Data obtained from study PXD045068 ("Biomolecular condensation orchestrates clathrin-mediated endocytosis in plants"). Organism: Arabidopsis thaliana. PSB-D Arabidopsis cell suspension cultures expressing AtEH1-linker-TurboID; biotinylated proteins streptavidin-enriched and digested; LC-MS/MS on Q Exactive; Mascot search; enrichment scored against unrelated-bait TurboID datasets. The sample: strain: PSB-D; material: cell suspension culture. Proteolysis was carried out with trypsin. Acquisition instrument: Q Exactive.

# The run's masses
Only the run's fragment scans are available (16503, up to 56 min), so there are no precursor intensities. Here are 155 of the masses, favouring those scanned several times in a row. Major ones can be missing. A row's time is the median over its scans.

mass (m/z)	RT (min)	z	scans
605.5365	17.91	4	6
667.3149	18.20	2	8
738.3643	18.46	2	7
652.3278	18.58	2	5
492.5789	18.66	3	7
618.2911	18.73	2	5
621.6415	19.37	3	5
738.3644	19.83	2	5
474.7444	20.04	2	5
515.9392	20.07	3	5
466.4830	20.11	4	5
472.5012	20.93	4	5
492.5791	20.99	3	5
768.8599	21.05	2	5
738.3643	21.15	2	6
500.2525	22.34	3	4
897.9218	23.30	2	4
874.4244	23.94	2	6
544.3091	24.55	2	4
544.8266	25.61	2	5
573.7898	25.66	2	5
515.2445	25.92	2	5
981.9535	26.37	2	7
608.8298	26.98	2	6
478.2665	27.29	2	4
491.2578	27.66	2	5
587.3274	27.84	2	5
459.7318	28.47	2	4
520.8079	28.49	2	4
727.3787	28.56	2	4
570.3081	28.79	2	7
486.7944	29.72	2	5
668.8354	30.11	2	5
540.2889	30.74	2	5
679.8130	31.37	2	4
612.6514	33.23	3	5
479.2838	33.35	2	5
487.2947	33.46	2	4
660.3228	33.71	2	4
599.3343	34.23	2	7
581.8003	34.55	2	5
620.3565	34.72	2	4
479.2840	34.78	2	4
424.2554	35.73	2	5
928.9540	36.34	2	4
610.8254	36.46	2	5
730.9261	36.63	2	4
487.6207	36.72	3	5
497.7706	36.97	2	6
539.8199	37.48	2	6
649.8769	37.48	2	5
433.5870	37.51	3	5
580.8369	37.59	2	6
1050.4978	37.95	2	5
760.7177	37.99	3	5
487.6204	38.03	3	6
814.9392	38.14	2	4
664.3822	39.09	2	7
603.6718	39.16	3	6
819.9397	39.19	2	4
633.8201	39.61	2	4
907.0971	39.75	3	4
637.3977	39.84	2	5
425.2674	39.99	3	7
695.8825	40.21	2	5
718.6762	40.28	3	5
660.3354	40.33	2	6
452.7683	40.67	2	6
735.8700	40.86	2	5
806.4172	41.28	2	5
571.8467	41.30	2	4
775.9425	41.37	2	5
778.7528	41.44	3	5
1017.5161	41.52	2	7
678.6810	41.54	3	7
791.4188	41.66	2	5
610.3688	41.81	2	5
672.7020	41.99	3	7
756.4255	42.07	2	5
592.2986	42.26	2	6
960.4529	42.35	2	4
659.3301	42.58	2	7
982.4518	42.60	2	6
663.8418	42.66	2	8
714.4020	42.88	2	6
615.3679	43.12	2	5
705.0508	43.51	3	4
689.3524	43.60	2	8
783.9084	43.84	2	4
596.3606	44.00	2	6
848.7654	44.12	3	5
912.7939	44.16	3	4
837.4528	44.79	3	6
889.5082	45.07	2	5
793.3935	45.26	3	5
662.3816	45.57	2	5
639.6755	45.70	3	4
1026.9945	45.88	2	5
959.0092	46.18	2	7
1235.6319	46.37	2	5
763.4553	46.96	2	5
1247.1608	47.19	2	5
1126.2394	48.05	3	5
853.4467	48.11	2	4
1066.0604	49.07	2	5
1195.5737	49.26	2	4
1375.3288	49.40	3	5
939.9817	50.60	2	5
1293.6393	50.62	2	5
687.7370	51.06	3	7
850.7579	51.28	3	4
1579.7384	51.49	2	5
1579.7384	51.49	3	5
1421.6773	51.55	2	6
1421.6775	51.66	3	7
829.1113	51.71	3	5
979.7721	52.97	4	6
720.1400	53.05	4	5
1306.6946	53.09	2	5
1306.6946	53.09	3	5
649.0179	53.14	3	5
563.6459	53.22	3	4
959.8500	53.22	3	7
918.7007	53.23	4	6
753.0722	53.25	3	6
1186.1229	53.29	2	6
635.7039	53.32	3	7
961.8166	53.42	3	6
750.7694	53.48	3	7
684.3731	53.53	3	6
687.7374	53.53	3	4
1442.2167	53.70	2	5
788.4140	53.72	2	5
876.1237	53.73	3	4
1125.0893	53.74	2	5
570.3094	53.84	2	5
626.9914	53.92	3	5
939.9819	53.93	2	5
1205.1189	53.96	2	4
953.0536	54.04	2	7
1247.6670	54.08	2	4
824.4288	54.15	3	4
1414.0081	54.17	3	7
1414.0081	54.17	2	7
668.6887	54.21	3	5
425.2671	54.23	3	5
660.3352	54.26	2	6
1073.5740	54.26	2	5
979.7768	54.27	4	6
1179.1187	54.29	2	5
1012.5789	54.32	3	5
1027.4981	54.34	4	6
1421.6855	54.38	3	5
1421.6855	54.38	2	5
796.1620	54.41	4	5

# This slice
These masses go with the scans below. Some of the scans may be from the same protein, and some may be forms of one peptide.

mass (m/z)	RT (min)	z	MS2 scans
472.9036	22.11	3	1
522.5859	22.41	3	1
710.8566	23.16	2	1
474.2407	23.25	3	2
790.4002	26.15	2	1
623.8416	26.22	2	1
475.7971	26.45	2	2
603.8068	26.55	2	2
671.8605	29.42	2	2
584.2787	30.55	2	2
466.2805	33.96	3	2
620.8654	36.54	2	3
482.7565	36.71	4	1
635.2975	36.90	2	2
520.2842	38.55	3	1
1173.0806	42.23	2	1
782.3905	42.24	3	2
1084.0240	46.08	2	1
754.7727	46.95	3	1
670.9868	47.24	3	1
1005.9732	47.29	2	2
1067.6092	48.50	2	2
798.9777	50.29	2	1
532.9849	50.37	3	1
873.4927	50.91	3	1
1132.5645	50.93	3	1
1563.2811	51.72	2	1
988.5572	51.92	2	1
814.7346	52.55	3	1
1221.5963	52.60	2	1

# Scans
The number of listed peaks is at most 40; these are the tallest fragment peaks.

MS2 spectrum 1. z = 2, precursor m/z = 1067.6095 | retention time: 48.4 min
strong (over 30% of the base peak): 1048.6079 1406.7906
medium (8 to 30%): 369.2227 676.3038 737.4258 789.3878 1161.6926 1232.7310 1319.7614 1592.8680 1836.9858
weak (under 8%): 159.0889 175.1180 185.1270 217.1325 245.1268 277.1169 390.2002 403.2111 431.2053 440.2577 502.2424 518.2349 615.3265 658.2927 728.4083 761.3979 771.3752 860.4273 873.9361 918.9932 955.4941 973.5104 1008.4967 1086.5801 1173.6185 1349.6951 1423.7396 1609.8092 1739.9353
Peaks accounted for: imm(W) at 159.09; y1 at 175.12; b2 at 185.13; internal PF-28 at 217.13; internal PF at 245.13; y3 at 369.22; internal PFW at 431.21; y4 at 440.26; internal PFWS at 518.23; internal PFWSSA at 676.30; b6 at 728.41; y7 at 737.43; y17^2 at 918.99; b9-18 at 955.49; b9 at 973.51; y10 at 1048.61; y11 at 1161.69; y12 at 1232.73; y13 at 1319.76; y14 at 1406.79; y15 at 1592.87; y16 at 1739.94; y17 at 1836.99
Suggested sequence: ALLPFWSSALPTLPVTAPPR
Conf.: 99%
Could also be: -

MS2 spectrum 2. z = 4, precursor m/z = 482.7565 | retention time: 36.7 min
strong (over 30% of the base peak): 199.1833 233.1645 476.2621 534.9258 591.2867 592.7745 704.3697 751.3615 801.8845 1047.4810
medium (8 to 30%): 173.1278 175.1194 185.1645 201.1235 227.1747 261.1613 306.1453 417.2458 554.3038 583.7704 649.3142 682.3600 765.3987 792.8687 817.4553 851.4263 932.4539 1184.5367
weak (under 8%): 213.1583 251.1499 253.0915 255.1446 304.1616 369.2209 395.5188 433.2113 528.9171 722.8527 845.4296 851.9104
Peaks accounted for: internal VT-28 at 173.13; y1 at 175.12; internal LV-28 at 185.16; a2 at 199.18; internal VT at 201.12; internal LV at 213.16; b2 at 227.17; internal FL-28 at 233.16; internal LH at 251.15; internal HD at 253.09; internal FL at 261.16; y2 at 304.16; internal TGF at 306.15; y9^3 at 395.52; y3 at 417.25; y10^3 at 433.21; y13^3 at 534.93; y4 at 554.30; y9-18^2 at 583.77; y9^2 at 592.77; y10^2 at 649.31; y5 at 682.36; y11^2 at 722.85; y12^2 at 751.36; y13-18^2 at 792.87; y13^2 at 801.88; y6 at 845.43; y14^2 at 851.43; y7 at 932.45; y8 at 1047.48; y9 at 1184.54
Suggested sequence: ILVTGFLHDSYQHLER
Conf.: 99%
Could also be: -

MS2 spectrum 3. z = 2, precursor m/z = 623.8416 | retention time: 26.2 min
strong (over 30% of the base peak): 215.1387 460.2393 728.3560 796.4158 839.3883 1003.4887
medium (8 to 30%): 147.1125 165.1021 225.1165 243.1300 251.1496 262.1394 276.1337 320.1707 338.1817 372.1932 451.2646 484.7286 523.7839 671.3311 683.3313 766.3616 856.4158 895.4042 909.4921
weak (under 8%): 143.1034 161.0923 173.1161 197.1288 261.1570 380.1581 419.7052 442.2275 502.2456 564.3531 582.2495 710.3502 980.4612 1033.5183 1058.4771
Peaks accounted for: y1 at 147.11; y2 at 261.16; b3-18 at 320.17; b3 at 338.18; b4 at 451.26; y9^2 at 523.78; b5 at 564.35; y6 at 683.33; y7 at 796.42; y8 at 909.49
Suggested sequence: LSHLLFTSSNK
Conf.: 99%
Could also be: -

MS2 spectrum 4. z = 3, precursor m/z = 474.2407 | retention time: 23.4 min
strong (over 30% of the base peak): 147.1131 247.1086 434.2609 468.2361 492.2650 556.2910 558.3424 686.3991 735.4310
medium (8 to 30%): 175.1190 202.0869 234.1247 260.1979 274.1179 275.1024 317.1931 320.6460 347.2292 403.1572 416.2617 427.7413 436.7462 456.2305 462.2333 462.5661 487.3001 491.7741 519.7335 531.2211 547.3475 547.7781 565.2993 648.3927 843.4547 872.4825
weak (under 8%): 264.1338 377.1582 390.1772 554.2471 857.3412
Peaks accounted for: y1 at 147.11; y2 at 260.20; a2 at 264.13; b2-18 at 274.12; b2-17 at 275.10; y3 at 347.23; b3-18 at 403.16; y8-18^2 at 427.74; y4 at 434.26; y8^2 at 436.75; prec-18^3 at 468.24; y9-18^2 at 491.77; y9-17^2 at 492.27; b4-18 at 531.22; y5 at 547.35; y10-18^2 at 556.29; y10^2 at 565.30; y6 at 648.39; y7 at 735.43; b7-17 at 857.34; y8 at 872.48
Suggested sequence: QYEQHSTLSSLK
Conf.: 99%
Could also be: -

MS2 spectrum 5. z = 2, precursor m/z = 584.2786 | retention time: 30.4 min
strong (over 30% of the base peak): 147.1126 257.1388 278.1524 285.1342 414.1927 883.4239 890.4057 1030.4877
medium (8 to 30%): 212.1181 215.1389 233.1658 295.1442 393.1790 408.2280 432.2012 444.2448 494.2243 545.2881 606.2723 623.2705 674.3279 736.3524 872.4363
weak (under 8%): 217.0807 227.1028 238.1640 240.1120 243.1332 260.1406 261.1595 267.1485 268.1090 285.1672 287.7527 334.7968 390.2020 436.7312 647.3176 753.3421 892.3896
Peaks accounted for: y1 at 147.11; internal LE-28 at 215.14; internal TD at 217.08; internal FL-28 at 233.17; internal LE at 243.13; a2 at 257.14; y2-18 at 260.14; internal FL at 261.16; internal FF-28 at 267.15; y2 at 278.15; b2 at 285.13; internal FF at 295.14; internal FLE at 390.20; y3 at 393.18; internal FFL at 408.23; b3-18 at 414.19; b3 at 432.20; y4 at 494.22; b4 at 545.29; y5 at 623.27; b5 at 674.33; y6 at 736.35; y7 at 883.42; b7 at 890.41; y8 at 1030.49
Suggested sequence: HFFLETDMK
Conf.: 99%
Could also be: -

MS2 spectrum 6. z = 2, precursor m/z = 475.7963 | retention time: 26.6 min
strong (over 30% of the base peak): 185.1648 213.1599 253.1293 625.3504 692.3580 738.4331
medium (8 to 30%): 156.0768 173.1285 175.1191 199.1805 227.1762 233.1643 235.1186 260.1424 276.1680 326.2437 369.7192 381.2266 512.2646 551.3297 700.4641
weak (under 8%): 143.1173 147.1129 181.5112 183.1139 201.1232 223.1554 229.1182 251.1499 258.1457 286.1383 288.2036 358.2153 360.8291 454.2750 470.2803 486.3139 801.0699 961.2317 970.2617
Peaks accounted for: y1 at 156.08; a2 at 185.16; internal II-28 at 199.18; b2 at 213.16; internal II at 227.18; y2-18 at 235.12; y2 at 253.13; internal MK at 260.14; b3 at 326.24; internal ILM at 358.22; y6^2 at 369.72; y3 at 381.23; internal LMKP at 470.28; internal ILMK at 486.31; y4 at 512.26; y5 at 625.35; y6 at 738.43
Suggested sequence: VIILMKPH
Conf.: 99%
Could also be: -

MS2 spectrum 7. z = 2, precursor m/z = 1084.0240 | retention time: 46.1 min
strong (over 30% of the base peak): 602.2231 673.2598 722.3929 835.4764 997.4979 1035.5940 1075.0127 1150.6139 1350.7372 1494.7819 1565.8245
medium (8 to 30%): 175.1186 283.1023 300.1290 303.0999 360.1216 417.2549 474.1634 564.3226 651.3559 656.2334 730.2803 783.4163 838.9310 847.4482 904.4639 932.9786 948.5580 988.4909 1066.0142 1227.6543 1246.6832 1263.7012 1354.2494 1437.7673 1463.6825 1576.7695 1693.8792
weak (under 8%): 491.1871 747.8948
Peaks accounted for: y1 at 175.12; internal GNQ at 300.13; b2 at 303.10; b3 at 360.12; y3 at 417.25; b4 at 474.16; y4 at 564.32; b5 at 602.22; y5 at 651.36; b6-17 at 656.23; b6 at 673.26; y6 at 722.39; b7 at 730.28; y14^2 at 747.89; y15^2 at 783.42; y7 at 835.48; y16-17^2 at 838.93; y16^2 at 847.45; y17^2 at 904.46; y18^2 at 932.98; y8 at 948.56; y19-18^2 at 988.49; y19^2 at 997.50; y9 at 1035.59; prec-18^2 at 1075.01; y10 at 1150.61; y11-17 at 1246.68; y11 at 1263.70; y12 at 1350.74; y13 at 1437.77; y14 at 1494.78; y15 at 1565.82; y16 at 1693.88
Suggested sequence: [Acetyl]-MEGNQAGSSLDSLIASFNKR
Conf.: 99%
Could also be: -

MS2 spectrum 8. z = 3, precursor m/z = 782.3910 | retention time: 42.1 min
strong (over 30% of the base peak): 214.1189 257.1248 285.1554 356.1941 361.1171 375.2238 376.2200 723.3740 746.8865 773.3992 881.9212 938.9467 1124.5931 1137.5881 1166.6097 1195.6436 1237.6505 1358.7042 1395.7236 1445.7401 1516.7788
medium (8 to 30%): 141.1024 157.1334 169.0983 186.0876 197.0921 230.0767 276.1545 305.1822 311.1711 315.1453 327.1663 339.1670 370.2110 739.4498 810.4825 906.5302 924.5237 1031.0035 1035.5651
Peaks accounted for: internal NA at 186.09; b2-17 at 197.09; b2 at 214.12; internal ND at 230.08; internal NAA at 257.12; b3 at 285.16; y3 at 305.18; b4-17 at 339.17; b4 at 356.19; internal NDM at 361.12; internal NAAI at 370.21; y4 at 376.22; y14^2 at 723.37; y7 at 739.45; y8 at 810.48; y17^2 at 881.92; y9 at 924.52; y18^2 at 938.95; y20^2 at 1031.00; y12 at 1195.64; y13 at 1358.70; y14 at 1445.74; y15 at 1516.78
Suggested sequence: VNAAINDMASYAEANAHLIAASK
Conf.: 99%
Could also be: -
Another precursor seems to contribute: APGTAMEFSLAIVEK/2 at m/z 782.41, with b2 at 169.10; y2 at 276.15; b4 at 327.17; y3 at 375.22; y8 at 906.53; y10 at 1166.61; y11 at 1237.65; y13 at 1395.72

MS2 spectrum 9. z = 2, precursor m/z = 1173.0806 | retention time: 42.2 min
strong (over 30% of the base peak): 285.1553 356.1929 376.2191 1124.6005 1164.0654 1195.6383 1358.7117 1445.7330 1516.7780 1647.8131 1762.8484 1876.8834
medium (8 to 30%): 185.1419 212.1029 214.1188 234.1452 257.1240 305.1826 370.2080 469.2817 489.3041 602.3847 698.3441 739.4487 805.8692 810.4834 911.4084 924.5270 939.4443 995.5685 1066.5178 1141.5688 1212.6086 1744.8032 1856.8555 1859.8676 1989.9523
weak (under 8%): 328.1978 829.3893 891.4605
The same neutral mass as scan 8, in a different charge state and at about the same time. Shared peaks include scan 8's y4, y7, y8, y9, y12, y13, y14 and y15.
Peaks accounted for: b2 at 214.12; y2 at 234.15; internal NAA at 257.12; b3 at 285.16; y3 at 305.18; a4 at 328.20; b4 at 356.19; internal NAAI at 370.21; y4 at 376.22; b5 at 469.28; y5 at 489.30; y6 at 602.38; b7 at 698.34; y7 at 739.45; y8 at 810.48; b8 at 829.39; y9 at 924.53; y10 at 995.57; y21^2 at 1066.52; y11 at 1124.60; prec-18^2 at 1164.07; y12 at 1195.64; y13 at 1358.71; y14 at 1445.73; y15 at 1516.78; y16 at 1647.81; y17 at 1762.85; b18 at 1856.86; y18-17 at 1859.87; y18 at 1876.88; y19 at 1989.95
Suggested sequence: VNAAINDMASYAEANAHLIAASK
Conf.: 99%
Could also be: -

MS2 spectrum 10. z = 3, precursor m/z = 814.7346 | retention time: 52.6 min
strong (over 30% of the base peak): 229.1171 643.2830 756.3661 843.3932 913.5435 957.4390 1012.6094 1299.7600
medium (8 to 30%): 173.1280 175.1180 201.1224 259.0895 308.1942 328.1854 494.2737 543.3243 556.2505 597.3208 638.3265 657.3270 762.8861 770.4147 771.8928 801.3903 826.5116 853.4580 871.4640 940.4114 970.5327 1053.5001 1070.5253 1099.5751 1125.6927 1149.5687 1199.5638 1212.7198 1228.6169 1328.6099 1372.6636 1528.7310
Peaks accounted for: internal TV-28 at 173.13; y1 at 175.12; internal TV at 201.12; internal VE at 229.12; internal EE at 259.09; internal PPL at 308.19; internal PPLW at 494.27; y4 at 556.25; b6 at 638.33; y5 at 643.28; y6 at 756.37; internal PPLWYI at 770.41; b7 at 801.39; y7 at 843.39; y8-17 at 940.41; y8 at 957.44; y9-17 at 1053.50; y9 at 1070.53; y19^2 at 1149.57; y10 at 1199.56; y11 at 1328.61; b12 at 1372.66; y13 at 1528.73
Suggested sequence: GSPPLWYITVEELNSLSSYMR
Conf.: 99%
Could also be: -

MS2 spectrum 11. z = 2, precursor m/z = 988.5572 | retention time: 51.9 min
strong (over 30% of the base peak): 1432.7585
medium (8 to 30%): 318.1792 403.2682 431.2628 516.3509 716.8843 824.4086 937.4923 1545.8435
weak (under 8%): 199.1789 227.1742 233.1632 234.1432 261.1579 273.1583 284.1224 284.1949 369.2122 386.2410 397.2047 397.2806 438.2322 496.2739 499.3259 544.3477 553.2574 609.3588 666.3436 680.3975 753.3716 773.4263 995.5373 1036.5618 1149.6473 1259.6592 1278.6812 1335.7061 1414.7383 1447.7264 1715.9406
Peaks accounted for: internal LL-28 at 199.18; internal LL at 227.17; a2 at 233.16; y2 at 234.14; b2 at 261.16; internal PGE at 284.12; internal GLL at 284.19; b3 at 318.18; internal LPGE at 397.20; internal IVLA at 397.28; a4 at 403.27; b4 at 431.26; y4 at 438.23; internal PGEIV at 496.27; a5 at 516.35; b5 at 544.35; y5 at 553.26; internal PGEIVL at 609.36; y6 at 666.34; y14^2 at 716.88; y7 at 753.37; y15^2 at 773.43; y8 at 824.41; y9 at 937.49; y10 at 1036.56; y11 at 1149.65; y12 at 1278.68; y13 at 1335.71; y14-18 at 1414.74; y14 at 1432.76; y15 at 1545.84; y17 at 1715.94
Suggested sequence: LFGLLPGEIVLASLDGFSK
Conf.: 99%
Could also be: -

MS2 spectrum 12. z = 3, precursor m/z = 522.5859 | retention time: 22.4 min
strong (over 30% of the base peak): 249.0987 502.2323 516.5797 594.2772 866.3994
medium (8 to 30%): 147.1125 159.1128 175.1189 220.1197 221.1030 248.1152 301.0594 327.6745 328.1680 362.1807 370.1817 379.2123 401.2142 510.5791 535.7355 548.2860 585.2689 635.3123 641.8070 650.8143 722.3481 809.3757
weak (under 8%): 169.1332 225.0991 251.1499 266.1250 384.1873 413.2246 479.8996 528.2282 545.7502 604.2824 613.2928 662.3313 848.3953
Peaks accounted for: y1 at 175.12; internal SH at 225.10; b2-18 at 248.12; b2-17 at 249.10; internal HL at 251.15; b2 at 266.13; b3-17 at 362.18; b7-18^2 at 370.18; b3 at 379.21; y3-17 at 384.19; y3 at 401.21; y13^3 at 479.90; y9^2 at 502.23; prec-18^3 at 516.58; y10^2 at 545.75; y4 at 548.29; y11-18^2 at 585.27; y11^2 at 594.28; y5 at 635.31; y12-18^2 at 641.81; y12^2 at 650.81; y6 at 722.35; y7 at 809.38; y8-18 at 848.40; y8 at 866.40
Suggested sequence: QHLPSHGSSSFPER
Conf.: 99%
Could also be: -

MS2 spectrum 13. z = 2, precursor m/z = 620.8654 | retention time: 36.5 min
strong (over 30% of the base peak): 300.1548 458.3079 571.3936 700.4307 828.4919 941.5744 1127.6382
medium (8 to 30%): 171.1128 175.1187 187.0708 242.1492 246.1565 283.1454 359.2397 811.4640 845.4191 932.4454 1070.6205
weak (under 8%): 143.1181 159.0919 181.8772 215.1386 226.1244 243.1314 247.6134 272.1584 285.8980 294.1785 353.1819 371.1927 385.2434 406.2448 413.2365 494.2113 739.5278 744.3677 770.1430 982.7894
Peaks accounted for: a2 at 143.12; b2 at 171.11; y1 at 175.12; internal GE at 187.07; internal EL-28 at 215.14; internal LQ at 242.15; internal EL at 243.13; y2 at 246.16; a3 at 272.16; b3 at 300.15; internal ELQ-18 at 353.18; y3 at 359.24; internal ELQ at 371.19; a4 at 385.24; b4 at 413.24; y4 at 458.31; y5 at 571.39; y6 at 700.43; y7-17 at 811.46; y7 at 828.49; y8 at 941.57; y9 at 1070.62; y10 at 1127.64
Suggested sequence: IGELQELVIAR
Conf.: 99%
Could also be: -

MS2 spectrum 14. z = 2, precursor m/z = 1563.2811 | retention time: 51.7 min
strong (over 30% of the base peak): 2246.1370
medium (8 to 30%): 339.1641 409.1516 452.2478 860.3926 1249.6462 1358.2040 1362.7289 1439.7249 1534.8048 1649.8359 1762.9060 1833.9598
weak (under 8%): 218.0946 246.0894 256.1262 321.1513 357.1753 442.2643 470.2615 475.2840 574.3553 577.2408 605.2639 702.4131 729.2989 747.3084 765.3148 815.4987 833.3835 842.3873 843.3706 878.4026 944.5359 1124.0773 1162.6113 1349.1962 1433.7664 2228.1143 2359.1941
Peaks accounted for: a2 at 218.09; b2 at 246.09; internal PAS at 256.13; internal PAST at 357.18; b3 at 409.15; internal ELQV at 470.26; y4 at 475.28; y5 at 574.36; b5 at 577.24; y6 at 702.41; b7-18 at 747.31; b7 at 765.31; y7 at 815.50; b8-18 at 860.39; b8 at 878.40; y8 at 944.54; y10 at 1162.61; y11 at 1249.65; y26-18^2 at 1349.20; y26^2 at 1358.20; y12 at 1362.73; y13 at 1433.77; y27^2 at 1439.72; y14 at 1534.80; y15 at 1649.84; y16 at 1762.91; y17 at 1833.96; y21-18 at 2228.11; y21 at 2246.14; y22 at 2359.19
Suggested sequence: NMYPASTIPDLSAIDTALSSMELQVQSIK as its M+2 isotope
Conf.: 99%
Could also be: -

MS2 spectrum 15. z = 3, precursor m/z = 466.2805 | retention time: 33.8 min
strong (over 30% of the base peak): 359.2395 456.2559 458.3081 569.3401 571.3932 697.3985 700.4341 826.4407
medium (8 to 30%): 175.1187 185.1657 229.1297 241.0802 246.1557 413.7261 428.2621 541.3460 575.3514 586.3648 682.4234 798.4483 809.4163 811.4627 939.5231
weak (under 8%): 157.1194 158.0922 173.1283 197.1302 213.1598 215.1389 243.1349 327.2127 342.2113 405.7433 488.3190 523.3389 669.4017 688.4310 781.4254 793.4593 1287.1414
Compared with scan 13, this peptide measures about 156.10 Da heavier. Shared peaks include scan 13's y1, y2, y3, y4, y5 and y6. Moved by the same mass: that scan's b2 to 327.21 (b3 here), b3 to 456.26 (b4 here), b4 to 569.34 (b5 here).
Peaks accounted for: y1-17 at 158.09; y1 at 175.12; internal LV-28 at 185.17; internal LV at 213.16; internal EL-28 at 215.14; y2-17 at 229.13; internal EL at 243.13; y2 at 246.16; b3 at 327.21; y3-17 at 342.21; y3 at 359.24; y7-18^2 at 405.74; b7^2 at 413.73; a4 at 428.26; b4 at 456.26; y4 at 458.31; a5 at 541.35; b5 at 569.34; y5 at 571.39; a6 at 669.40; y6-18 at 682.42; b6 at 697.40; y6 at 700.43; a7 at 798.45; b7-17 at 809.42; y7-17 at 811.46; b7 at 826.44; b8 at 939.52
Suggested sequence: RIGELQELVIAR
Conf.: 99%
Could also be: -

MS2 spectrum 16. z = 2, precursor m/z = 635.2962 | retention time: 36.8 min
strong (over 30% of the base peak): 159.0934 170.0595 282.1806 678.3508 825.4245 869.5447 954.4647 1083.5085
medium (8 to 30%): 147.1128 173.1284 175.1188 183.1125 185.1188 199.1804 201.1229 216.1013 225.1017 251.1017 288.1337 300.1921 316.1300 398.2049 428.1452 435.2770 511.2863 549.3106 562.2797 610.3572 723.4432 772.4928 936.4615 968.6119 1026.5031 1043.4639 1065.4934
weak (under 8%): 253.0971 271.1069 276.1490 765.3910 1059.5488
Peaks accounted for: imm(W) at 159.09; y1 at 175.12; a2 at 288.13; b2 at 316.13; y4 at 549.31; y5 at 678.35; y6 at 825.42; y7-18 at 936.46; y7 at 954.46; y8-18 at 1065.49; y8 at 1083.51
Suggested sequence: WEEFEFQVR
Conf.: 99%
Could also be: -
Another precursor seems to contribute: VTVVPSAAALVIK/2 at m/z 634.40, with y1 at 147.11; b2 at 201.12; b3 at 300.19; y8 at 772.49; y9 at 869.54; y10 at 968.61

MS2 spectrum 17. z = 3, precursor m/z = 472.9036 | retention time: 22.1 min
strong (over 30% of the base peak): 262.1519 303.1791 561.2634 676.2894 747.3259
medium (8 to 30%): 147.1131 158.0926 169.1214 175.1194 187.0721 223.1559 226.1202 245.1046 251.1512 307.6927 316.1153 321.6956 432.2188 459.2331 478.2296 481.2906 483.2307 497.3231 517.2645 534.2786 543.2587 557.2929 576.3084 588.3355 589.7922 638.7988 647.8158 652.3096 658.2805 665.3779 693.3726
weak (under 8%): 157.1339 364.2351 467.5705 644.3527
Peaks accounted for: y1-17 at 158.09; y1 at 175.12; internal EG at 187.07; y2 at 303.18; internal EGE at 316.12; y3 at 432.22; b5 at 557.29; y4 at 561.26; y11^2 at 652.31; y5-18 at 658.28; y5 at 676.29; y6 at 747.33
Suggested sequence: LKEGELADEEQR
Conf.: 99%
Could also be: -

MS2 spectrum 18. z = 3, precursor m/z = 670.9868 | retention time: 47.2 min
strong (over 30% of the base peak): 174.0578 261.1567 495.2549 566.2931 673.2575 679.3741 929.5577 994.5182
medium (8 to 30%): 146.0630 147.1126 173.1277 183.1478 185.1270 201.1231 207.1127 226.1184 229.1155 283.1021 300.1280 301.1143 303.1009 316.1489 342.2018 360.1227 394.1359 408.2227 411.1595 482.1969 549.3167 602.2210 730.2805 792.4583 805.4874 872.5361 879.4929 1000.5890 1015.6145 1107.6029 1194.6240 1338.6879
Against scan 7, the neutral mass is about 156.09 Da lighter. Shared peaks include scan 7's b2, b3, b5, b6 and b7. Shifted by that mass: that scan's y3 to 261.16 (y2 here), y4 to 408.22 (y3 here), y5 to 495.25 (y4 here), y6 to 566.29 (y5 here), y7 to 679.37 (y6 here).
Peaks accounted for: a1 at 146.06; y1 at 147.11; internal SL-28 at 173.13; b1 at 174.06; internal IA at 185.13; internal SL at 201.12; internal LD at 229.12; y2 at 261.16; internal EGN-18 at 283.10; internal GNQ at 300.13; internal EGN at 301.11; b2 at 303.10; internal SLD at 316.15; b3 at 360.12; y3 at 408.22; y4 at 495.25; y5 at 566.29; b5 at 602.22; b6 at 673.26; y6 at 679.37; b7 at 730.28; y7 at 792.46; y8 at 879.49; y9 at 994.52; y10 at 1107.60; y11 at 1194.62; y13 at 1338.69
Suggested sequence: [Acetyl]-MEGNQAGSSLDSLIASFNK
Conf.: 99%
Could also be: -

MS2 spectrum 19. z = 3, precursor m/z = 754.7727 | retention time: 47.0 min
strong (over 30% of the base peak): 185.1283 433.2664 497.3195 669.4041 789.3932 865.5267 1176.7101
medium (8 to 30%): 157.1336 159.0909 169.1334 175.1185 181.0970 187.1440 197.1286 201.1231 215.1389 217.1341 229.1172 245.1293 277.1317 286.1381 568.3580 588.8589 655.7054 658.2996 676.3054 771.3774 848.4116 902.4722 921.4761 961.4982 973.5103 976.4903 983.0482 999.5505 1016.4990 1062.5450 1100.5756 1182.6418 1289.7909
Compared with scan 1, this peptide measures about 128.09 Da heavier. Shared peaks include scan 1's b2 and b9. Shifted by that mass: that scan's y3 to 497.32 (y4 here), y4 to 568.36 (y5 here), y7 to 865.53 (y8 here), y10 to 1176.71 (y11 here), y11 to 1289.79 (y12 here).
Peaks accounted for: a2 at 157.13; imm(W) at 159.09; internal PV-28 at 169.13; b2 at 185.13; internal TL-28 at 187.14; internal PV at 197.13; internal VT at 201.12; internal TL at 215.14; internal PF-28 at 217.13; internal PF at 245.13; y8^2 at 433.27; y4 at 497.32; y5 at 568.36; y11^2 at 588.86; y18^3 at 655.71; y6 at 669.40; internal PFWSSA at 676.31; y8 at 865.53; b8 at 902.47; b9 at 973.51; y18^2 at 983.05; y11 at 1176.71; y12 at 1289.79
Suggested sequence: ALLPFWSSALPTLPVTAPPRK
Conf.: 90%
Could also be: -

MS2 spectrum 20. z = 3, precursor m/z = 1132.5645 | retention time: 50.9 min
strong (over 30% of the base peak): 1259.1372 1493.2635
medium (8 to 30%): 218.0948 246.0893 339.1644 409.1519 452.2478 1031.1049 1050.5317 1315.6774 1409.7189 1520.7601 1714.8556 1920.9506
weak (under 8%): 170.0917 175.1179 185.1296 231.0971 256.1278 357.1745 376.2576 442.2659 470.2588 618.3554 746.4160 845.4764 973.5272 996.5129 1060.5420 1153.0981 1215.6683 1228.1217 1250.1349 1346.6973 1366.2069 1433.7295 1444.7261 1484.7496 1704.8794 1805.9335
Peaks accounted for: y1 at 175.12; a2 at 218.09; b2 at 246.09; internal PAS at 256.13; internal PAST at 357.17; b3 at 409.15; internal ELQV at 470.26; y5 at 618.36; y6 at 746.42; y7 at 845.48; y8 at 973.53; y29^3 at 1050.53; y21^2 at 1153.10; y10 at 1215.67; y23-18^2 at 1250.13; y23^2 at 1259.14; y24^2 at 1315.68; y11 at 1346.70; y25^2 at 1366.21; y26^2 at 1409.72; y12 at 1433.73; y28-18^2 at 1484.75; y13 at 1520.76; y15 at 1704.88; y16 at 1805.93; y17 at 1920.95
Suggested sequence: NMYPASTIPDLSAIDTALSSMELQVQSIKDR as its M+1 isotope
Conf.: 99%
Could also be: -

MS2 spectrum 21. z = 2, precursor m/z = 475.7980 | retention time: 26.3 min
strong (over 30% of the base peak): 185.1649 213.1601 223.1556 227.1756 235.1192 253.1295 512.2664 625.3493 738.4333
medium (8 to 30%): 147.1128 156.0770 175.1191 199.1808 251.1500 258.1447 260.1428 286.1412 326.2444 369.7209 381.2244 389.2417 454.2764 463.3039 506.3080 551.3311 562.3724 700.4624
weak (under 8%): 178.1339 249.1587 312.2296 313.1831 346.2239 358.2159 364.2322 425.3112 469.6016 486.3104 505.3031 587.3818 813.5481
Same precursor as scan 6 and at about the same time. Recurring here: that scan's b3, y1, y2, y3, y4, y5, y6 and y6^2.
Peaks accounted for: y1 at 156.08; a2 at 185.16; internal II-28 at 199.18; b2 at 213.16; internal II at 227.18; y2-18 at 235.12; y2 at 253.13; internal MK at 260.14; b3 at 326.24; internal ILM at 358.22; y6^2 at 369.72; y3 at 381.22; internal ILMK at 486.31; y4 at 512.27; y5 at 625.35; y6 at 738.43
Suggested sequence: VIILMKPH
Conf.: 99%
Could also be: -

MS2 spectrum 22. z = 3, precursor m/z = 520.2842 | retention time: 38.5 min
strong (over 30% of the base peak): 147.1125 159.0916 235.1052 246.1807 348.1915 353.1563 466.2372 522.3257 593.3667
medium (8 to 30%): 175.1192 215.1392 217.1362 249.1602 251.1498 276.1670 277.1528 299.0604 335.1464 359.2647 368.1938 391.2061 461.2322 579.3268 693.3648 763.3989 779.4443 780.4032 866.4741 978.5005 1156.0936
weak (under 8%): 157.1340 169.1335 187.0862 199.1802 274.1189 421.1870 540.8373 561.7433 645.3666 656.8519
Peaks accounted for: y1 at 147.11; imm(W) at 159.09; internal AY at 235.11; y2 at 246.18; internal YL-28 at 249.16; internal HL at 251.15; internal SW at 274.12; internal YL at 277.15; b3-18 at 335.15; internal AYL at 348.19; b3 at 353.16; y3 at 359.26; internal WAY at 421.19; b4 at 466.24; y4 at 522.33; b5 at 579.33; y5 at 593.37; b6 at 693.36; y6 at 779.44; b7 at 780.40; y7 at 866.47
Suggested sequence: TNHLLNSWAYLVK
Conf.: 99%
Could also be: -

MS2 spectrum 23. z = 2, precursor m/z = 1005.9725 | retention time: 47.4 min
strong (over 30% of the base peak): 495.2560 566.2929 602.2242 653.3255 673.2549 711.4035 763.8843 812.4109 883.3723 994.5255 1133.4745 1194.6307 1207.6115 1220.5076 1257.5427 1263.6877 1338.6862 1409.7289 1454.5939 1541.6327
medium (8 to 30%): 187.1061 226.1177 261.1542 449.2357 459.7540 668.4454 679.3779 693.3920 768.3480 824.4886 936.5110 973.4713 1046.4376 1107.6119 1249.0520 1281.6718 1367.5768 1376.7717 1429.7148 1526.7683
Same neutral mass as scan 18, at another charge and at about the same time. Shared peaks include scan 18's y2, y4, y5, y6, y9, y10, y11 and y13.
Peaks accounted for: y2 at 261.15; y4 at 495.26; y5 at 566.29; b5 at 602.22; b6 at 673.25; y6 at 679.38; y9 at 994.53; y10 at 1107.61; y11 at 1194.63; y12 at 1281.67; y13 at 1338.69; y14 at 1409.73
Suggested sequence: [Acetyl]-MEGNQAGSSLDSLIASFNK
Conf.: 99%
Could also be: -

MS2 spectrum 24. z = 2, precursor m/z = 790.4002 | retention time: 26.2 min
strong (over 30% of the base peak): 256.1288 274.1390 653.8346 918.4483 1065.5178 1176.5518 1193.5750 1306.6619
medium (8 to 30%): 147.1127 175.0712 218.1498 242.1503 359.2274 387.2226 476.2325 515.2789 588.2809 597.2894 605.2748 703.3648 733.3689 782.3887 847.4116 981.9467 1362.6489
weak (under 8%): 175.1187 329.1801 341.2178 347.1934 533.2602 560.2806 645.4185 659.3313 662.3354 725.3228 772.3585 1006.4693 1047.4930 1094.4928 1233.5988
Peaks accounted for: y1 at 147.11; b2 at 175.07; y2 at 218.15; internal IQ at 242.15; b3-18 at 256.13; b3 at 274.14; y3-18 at 329.18; internal VIQ at 341.22; y3 at 347.19; a4 at 359.23; b4 at 387.22; y4 at 476.23; b5 at 515.28; y9^2 at 533.26; y10-18^2 at 588.28; y10^2 at 597.29; y5 at 605.27; y11^2 at 653.83; y12^2 at 703.36; y6 at 733.37; y7 at 847.41; y8 at 918.45; y9-18 at 1047.49; y9 at 1065.52; y10-17 at 1176.55; y10 at 1193.58; b11 at 1233.60; y11 at 1306.66; b12 at 1362.65
Suggested sequence: SSVIQFANKEEEAK
Conf.: 99%
Could also be: -

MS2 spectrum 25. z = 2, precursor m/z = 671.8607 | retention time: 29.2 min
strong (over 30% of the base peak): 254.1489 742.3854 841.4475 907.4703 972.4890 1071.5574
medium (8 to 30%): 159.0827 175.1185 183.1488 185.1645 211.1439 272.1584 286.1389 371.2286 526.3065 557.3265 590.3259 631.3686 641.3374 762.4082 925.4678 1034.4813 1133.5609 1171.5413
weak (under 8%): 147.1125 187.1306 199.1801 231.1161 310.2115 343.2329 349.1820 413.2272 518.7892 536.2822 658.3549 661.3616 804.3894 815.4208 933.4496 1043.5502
Peaks accounted for: y1 at 175.12; internal VM at 231.12; b3-18 at 254.15; b3 at 272.16; a4 at 343.23; b4 at 371.23; y3 at 413.23; y4 at 526.31; y9^2 at 536.28; y5 at 641.34; y6 at 742.39; y7 at 841.45; y8 at 972.49; y9 at 1071.56
Suggested sequence: GTIVMVTDLHTR
Conf.: 99%
Could also be: -

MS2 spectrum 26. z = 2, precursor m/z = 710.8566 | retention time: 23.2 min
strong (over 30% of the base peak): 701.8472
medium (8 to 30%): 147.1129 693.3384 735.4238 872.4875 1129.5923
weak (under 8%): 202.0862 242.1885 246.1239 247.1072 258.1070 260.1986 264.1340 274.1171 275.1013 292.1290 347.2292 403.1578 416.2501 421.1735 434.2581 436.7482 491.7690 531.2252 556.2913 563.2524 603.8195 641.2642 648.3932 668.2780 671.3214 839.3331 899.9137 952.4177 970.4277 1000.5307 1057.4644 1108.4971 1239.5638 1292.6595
The same neutral mass as scan 4, at another charge and at about the same time. Shared peaks include scan 4's y1, y2, y3, y4, y6, y7, y8 and y8^2.
Peaks accounted for: y1 at 147.11; y2-18 at 242.19; internal EQ at 258.11; y2 at 260.20; a2 at 264.13; b2-18 at 274.12; b2-17 at 275.10; b2 at 292.13; y3 at 347.23; b3-18 at 403.16; y4-18 at 416.25; b3 at 421.17; y4 at 434.26; y8^2 at 436.75; y9-18^2 at 491.77; b4-18 at 531.23; y10-18^2 at 556.29; y6 at 648.39; b5-18 at 668.28; prec-18^2 at 701.85; y7 at 735.42; y8 at 872.49; b8-17 at 970.43; y9 at 1000.53; b9-17 at 1057.46; y10 at 1129.59; y11 at 1292.66
Suggested sequence: QYEQHSTLSSLK
Conf.: 99%
Could also be: -

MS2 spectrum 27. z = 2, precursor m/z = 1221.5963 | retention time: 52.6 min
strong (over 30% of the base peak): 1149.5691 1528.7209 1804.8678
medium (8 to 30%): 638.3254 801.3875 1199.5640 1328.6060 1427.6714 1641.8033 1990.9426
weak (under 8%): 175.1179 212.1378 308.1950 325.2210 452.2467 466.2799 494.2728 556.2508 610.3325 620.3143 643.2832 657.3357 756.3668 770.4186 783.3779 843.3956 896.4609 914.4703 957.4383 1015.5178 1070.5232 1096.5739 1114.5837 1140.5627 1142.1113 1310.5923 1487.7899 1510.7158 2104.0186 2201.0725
The same neutral mass as scan 10, at another charge and at about the same time. Recurring here: that scan's y6, y7, y8, y9, y10, y11, y13 and y19^2.
Peaks accounted for: y1 at 175.12; internal PPL at 308.20; b5 at 452.25; internal PPLW at 494.27; y4 at 556.25; a6 at 610.33; b6-18 at 620.31; b6 at 638.33; y5 at 643.28; internal PPLWY at 657.34; y6 at 756.37; internal PPLWYI at 770.42; b7-18 at 783.38; b7 at 801.39; y7 at 843.40; b8-18 at 896.46; b8 at 914.47; y8 at 957.44; b9 at 1015.52; y9 at 1070.52; b10-18 at 1096.57; b10 at 1114.58; y19-18^2 at 1140.56; y19^2 at 1149.57; y10 at 1199.56; y11-18 at 1310.59; y11 at 1328.61; y12 at 1427.67; y13-18 at 1510.72; y13 at 1528.72; y14 at 1641.80; y15 at 1804.87; y16 at 1990.94; y17 at 2104.02; y18 at 2201.07
Suggested sequence: GSPPLWYITVEELNSLSSYMR
Conf.: 90%
Could also be: -

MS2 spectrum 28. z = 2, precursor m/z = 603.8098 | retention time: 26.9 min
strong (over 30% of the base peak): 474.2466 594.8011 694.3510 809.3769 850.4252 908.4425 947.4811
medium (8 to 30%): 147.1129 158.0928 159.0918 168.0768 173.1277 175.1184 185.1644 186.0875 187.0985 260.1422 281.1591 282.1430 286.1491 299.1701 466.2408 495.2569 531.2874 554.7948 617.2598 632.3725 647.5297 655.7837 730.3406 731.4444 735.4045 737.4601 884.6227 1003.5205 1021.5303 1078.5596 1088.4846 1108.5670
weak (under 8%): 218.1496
Peaks accounted for: a2 at 158.09; b2-18 at 168.08; y1 at 175.12; b2 at 186.09; b3-18 at 281.16; b3-17 at 282.14; y2-17 at 286.15; b3 at 299.17; y3 at 466.24; b5-18 at 495.26; prec-18^2 at 594.80; y5 at 694.35; y6 at 809.38; y7 at 908.44; y8-18 at 1003.52; y8 at 1021.53; y9 at 1078.56
Suggested sequence: QGIVDVEYQR
Conf.: 99%
Could also be: -

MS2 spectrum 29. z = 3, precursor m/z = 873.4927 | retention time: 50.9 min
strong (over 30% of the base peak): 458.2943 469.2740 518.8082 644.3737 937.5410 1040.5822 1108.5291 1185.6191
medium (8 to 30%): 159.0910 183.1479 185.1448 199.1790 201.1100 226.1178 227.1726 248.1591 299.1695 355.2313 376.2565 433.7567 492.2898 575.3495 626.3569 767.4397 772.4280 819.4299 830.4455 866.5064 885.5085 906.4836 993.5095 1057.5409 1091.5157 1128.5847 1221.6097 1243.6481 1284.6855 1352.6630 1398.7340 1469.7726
Peaks accounted for: imm(W) at 159.09; a2 at 199.18; b2 at 227.17; y2 at 248.16; internal IQG at 299.17; b3 at 355.23; y4 at 458.29; y5-18 at 626.36; y5 at 644.37; b7 at 767.44; y6 at 772.43; b8 at 866.51; y7 at 885.51; b9 at 937.54; y9 at 1128.58; y10 at 1185.62; y11 at 1284.69; y12 at 1398.73; y13 at 1469.77
Suggested sequence: IIQGQNIVAVLANVGNEIQWPLTK
Conf.: 99%
Could also be: -

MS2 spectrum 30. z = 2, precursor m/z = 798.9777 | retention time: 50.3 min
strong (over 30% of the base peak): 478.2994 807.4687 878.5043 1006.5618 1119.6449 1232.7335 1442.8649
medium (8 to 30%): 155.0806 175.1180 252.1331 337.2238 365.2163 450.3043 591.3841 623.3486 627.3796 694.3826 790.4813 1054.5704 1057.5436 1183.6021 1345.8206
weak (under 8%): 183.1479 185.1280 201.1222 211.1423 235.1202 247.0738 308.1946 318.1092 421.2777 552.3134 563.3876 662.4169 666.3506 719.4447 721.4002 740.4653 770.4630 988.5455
Peaks accounted for: b2 at 155.08; y1 at 175.12; internal PL-28 at 183.15; internal AI at 185.13; internal PL at 211.14; b3 at 252.13; internal PPL at 308.19; a4 at 337.22; b4 at 365.22; internal PPLL at 421.28; a5 at 450.30; b5 at 478.30; y4 at 552.31; a6 at 563.39; b6 at 591.38; y5 at 623.35; internal PPLLLQ at 662.42; y6 at 694.38; b7 at 719.44; y14^2 at 770.46; b8 at 790.48; y7 at 807.47; y8 at 878.50; y9-18 at 988.55; y9 at 1006.56; y10 at 1119.64; y11 at 1232.73; y12 at 1345.82; y13 at 1442.86
Suggested sequence: GPPLLLQAIAAYTLR
Conf.: 99%
Could also be: -

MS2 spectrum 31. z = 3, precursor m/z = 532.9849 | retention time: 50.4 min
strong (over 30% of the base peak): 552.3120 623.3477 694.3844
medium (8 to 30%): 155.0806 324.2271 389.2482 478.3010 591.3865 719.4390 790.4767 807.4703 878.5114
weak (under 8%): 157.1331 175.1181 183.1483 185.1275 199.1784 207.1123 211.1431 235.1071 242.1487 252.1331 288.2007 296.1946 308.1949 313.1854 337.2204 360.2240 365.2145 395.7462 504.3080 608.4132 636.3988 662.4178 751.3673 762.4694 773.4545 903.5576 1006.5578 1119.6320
Same neutral mass as scan 30, at another charge and at about the same time. Recurring here: that scan's y1, y4, y5, y6, y7, y8, y9 and y10.
Peaks accounted for: b2 at 155.08; internal AI-28 at 157.13; y1 at 175.12; internal PL-28 at 183.15; internal AI at 185.13; internal AY-28 at 207.11; internal PL at 211.14; internal AY at 235.11; internal LQ at 242.15; b3 at 252.13; y2 at 288.20; internal PPL at 308.19; internal LQA at 313.19; internal PLL at 324.23; a4 at 337.22; b4 at 365.21; y3 at 389.25; b5 at 478.30; y4 at 552.31; b6 at 591.39; y5 at 623.35; internal PPLLLQ at 662.42; y6 at 694.38; b7 at 719.44; b8-17 at 773.45; b8 at 790.48; y7 at 807.47; y8 at 878.51; b9 at 903.56; y9 at 1006.56; y10 at 1119.63
Suggested sequence: GPPLLLQAIAAYTLR
Conf.: 99%
Could also be: -

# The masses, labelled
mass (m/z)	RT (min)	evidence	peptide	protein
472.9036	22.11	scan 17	LKEGELADEEQR	At1g77840
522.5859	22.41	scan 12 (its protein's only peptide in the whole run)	QHLPSHGSSSFPER	hypothetical protein (A0A7G2EW36) (rests on one peptide)
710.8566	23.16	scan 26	QYEQHSTLSSLK	At3g60660
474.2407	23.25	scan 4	QYEQHSTLSSLK	At3g60660
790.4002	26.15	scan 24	SSVIQFANKEEEAK	CAMTA6
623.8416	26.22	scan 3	LSHLLFTSSNK	CAMTA6
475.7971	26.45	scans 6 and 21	VIILMKPH	At3g60660
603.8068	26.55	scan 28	QGIVDVEYQR	hypothetical protein (A0A7G2ERU0)
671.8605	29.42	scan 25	GTIVMVTDLHTR	hypothetical protein (A0A7G2ERU0)
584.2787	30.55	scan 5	HFFLETDMK	At3g60660
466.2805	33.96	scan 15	RIGELQELVIAR	At3g60660
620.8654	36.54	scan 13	IGELQELVIAR	At3g60660
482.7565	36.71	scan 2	ILVTGFLHDSYQHLER	CAMTA6
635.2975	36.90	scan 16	WEEFEFQVR	CAMTA6 (or a close relative)
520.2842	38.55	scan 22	TNHLLNSWAYLVK	CAMTA6
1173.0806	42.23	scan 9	VNAAINDMASYAEANAHLIAASK	At3g60660
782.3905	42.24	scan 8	VNAAINDMASYAEANAHLIAASK	At3g60660
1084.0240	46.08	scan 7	[Acetyl]-MEGNQAGSSLDSLIASFNKR	At3g60660
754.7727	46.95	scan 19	ALLPFWSSALPTLPVTAPPRK	RING-type domain-containing protein (A0A654EU98)
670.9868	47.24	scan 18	[Acetyl]-MEGNQAGSSLDSLIASFNK	At3g60660
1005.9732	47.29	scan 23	[Acetyl]-MEGNQAGSSLDSLIASFNK	At3g60660
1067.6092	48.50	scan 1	ALLPFWSSALPTLPVTAPPR	RING-type domain-containing protein (A0A654EU98)
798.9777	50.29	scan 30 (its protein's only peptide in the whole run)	GPPLLLQAIAAYTLR	AUG5 (rests on one peptide)
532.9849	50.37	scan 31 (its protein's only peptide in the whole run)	GPPLLLQAIAAYTLR	AUG5 (rests on one peptide)
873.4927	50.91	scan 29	IIQGQNIVAVLANVGNEIQWPLTK	At3g51250
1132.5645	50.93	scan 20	NMYPASTIPDLSAIDTALSSMELQVQSIKDR as its M+1 isotope	At3g60660
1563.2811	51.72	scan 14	NMYPASTIPDLSAIDTALSSMELQVQSIK as its M+2 isotope	At3g60660
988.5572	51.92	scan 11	LFGLLPGEIVLASLDGFSK	At3g51250
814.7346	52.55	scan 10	GSPPLWYITVEELNSLSSYMR	At3g60660
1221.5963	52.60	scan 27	GSPPLWYITVEELNSLSSYMR	At3g60660

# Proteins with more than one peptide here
- Scans 1 and 19: 2 peptides of RING-type domain-containing protein (AN1_LOCUS7867, A0A654EU98). These scans cover residues 262-282 of its 611 residues.
- Scans 2, 3, 16, 22 and 24: 5 peptides of Calmodulin-binding transcription activator 6 (CAMTA6, Q9LSP8). These scans cover residues 305-320, 393-412, 435-447 and 657-670 of its 838 residues. 1 of the peptides could also come from a close relative.
- Scans 4, 5, 6, 7, 8, 9, 10, 13, 14, 15, 18, 20, 21, 23, 26 and 27: 11 peptides of SKA complex subunit 1 homolog (At3g60660, Q9LZZ7). These scans cover residues 1-62, 120-131, 147-167, 175-197, 224-232 and 265-272 of its 272 residues.
- Scans 11 and 29: 2 peptides of Senescence/dehydration-associated protein At3g51250 (At3g51250, Q9SD22). These scans cover residues 107-130 and 360-378 of its 463 residues.
- Scans 25 and 28: 2 peptides of hypothetical protein (AT9943_LOCUS12838, A0A7G2ERU0). These scans cover residues 90-101 and 130-139 of its 263 residues.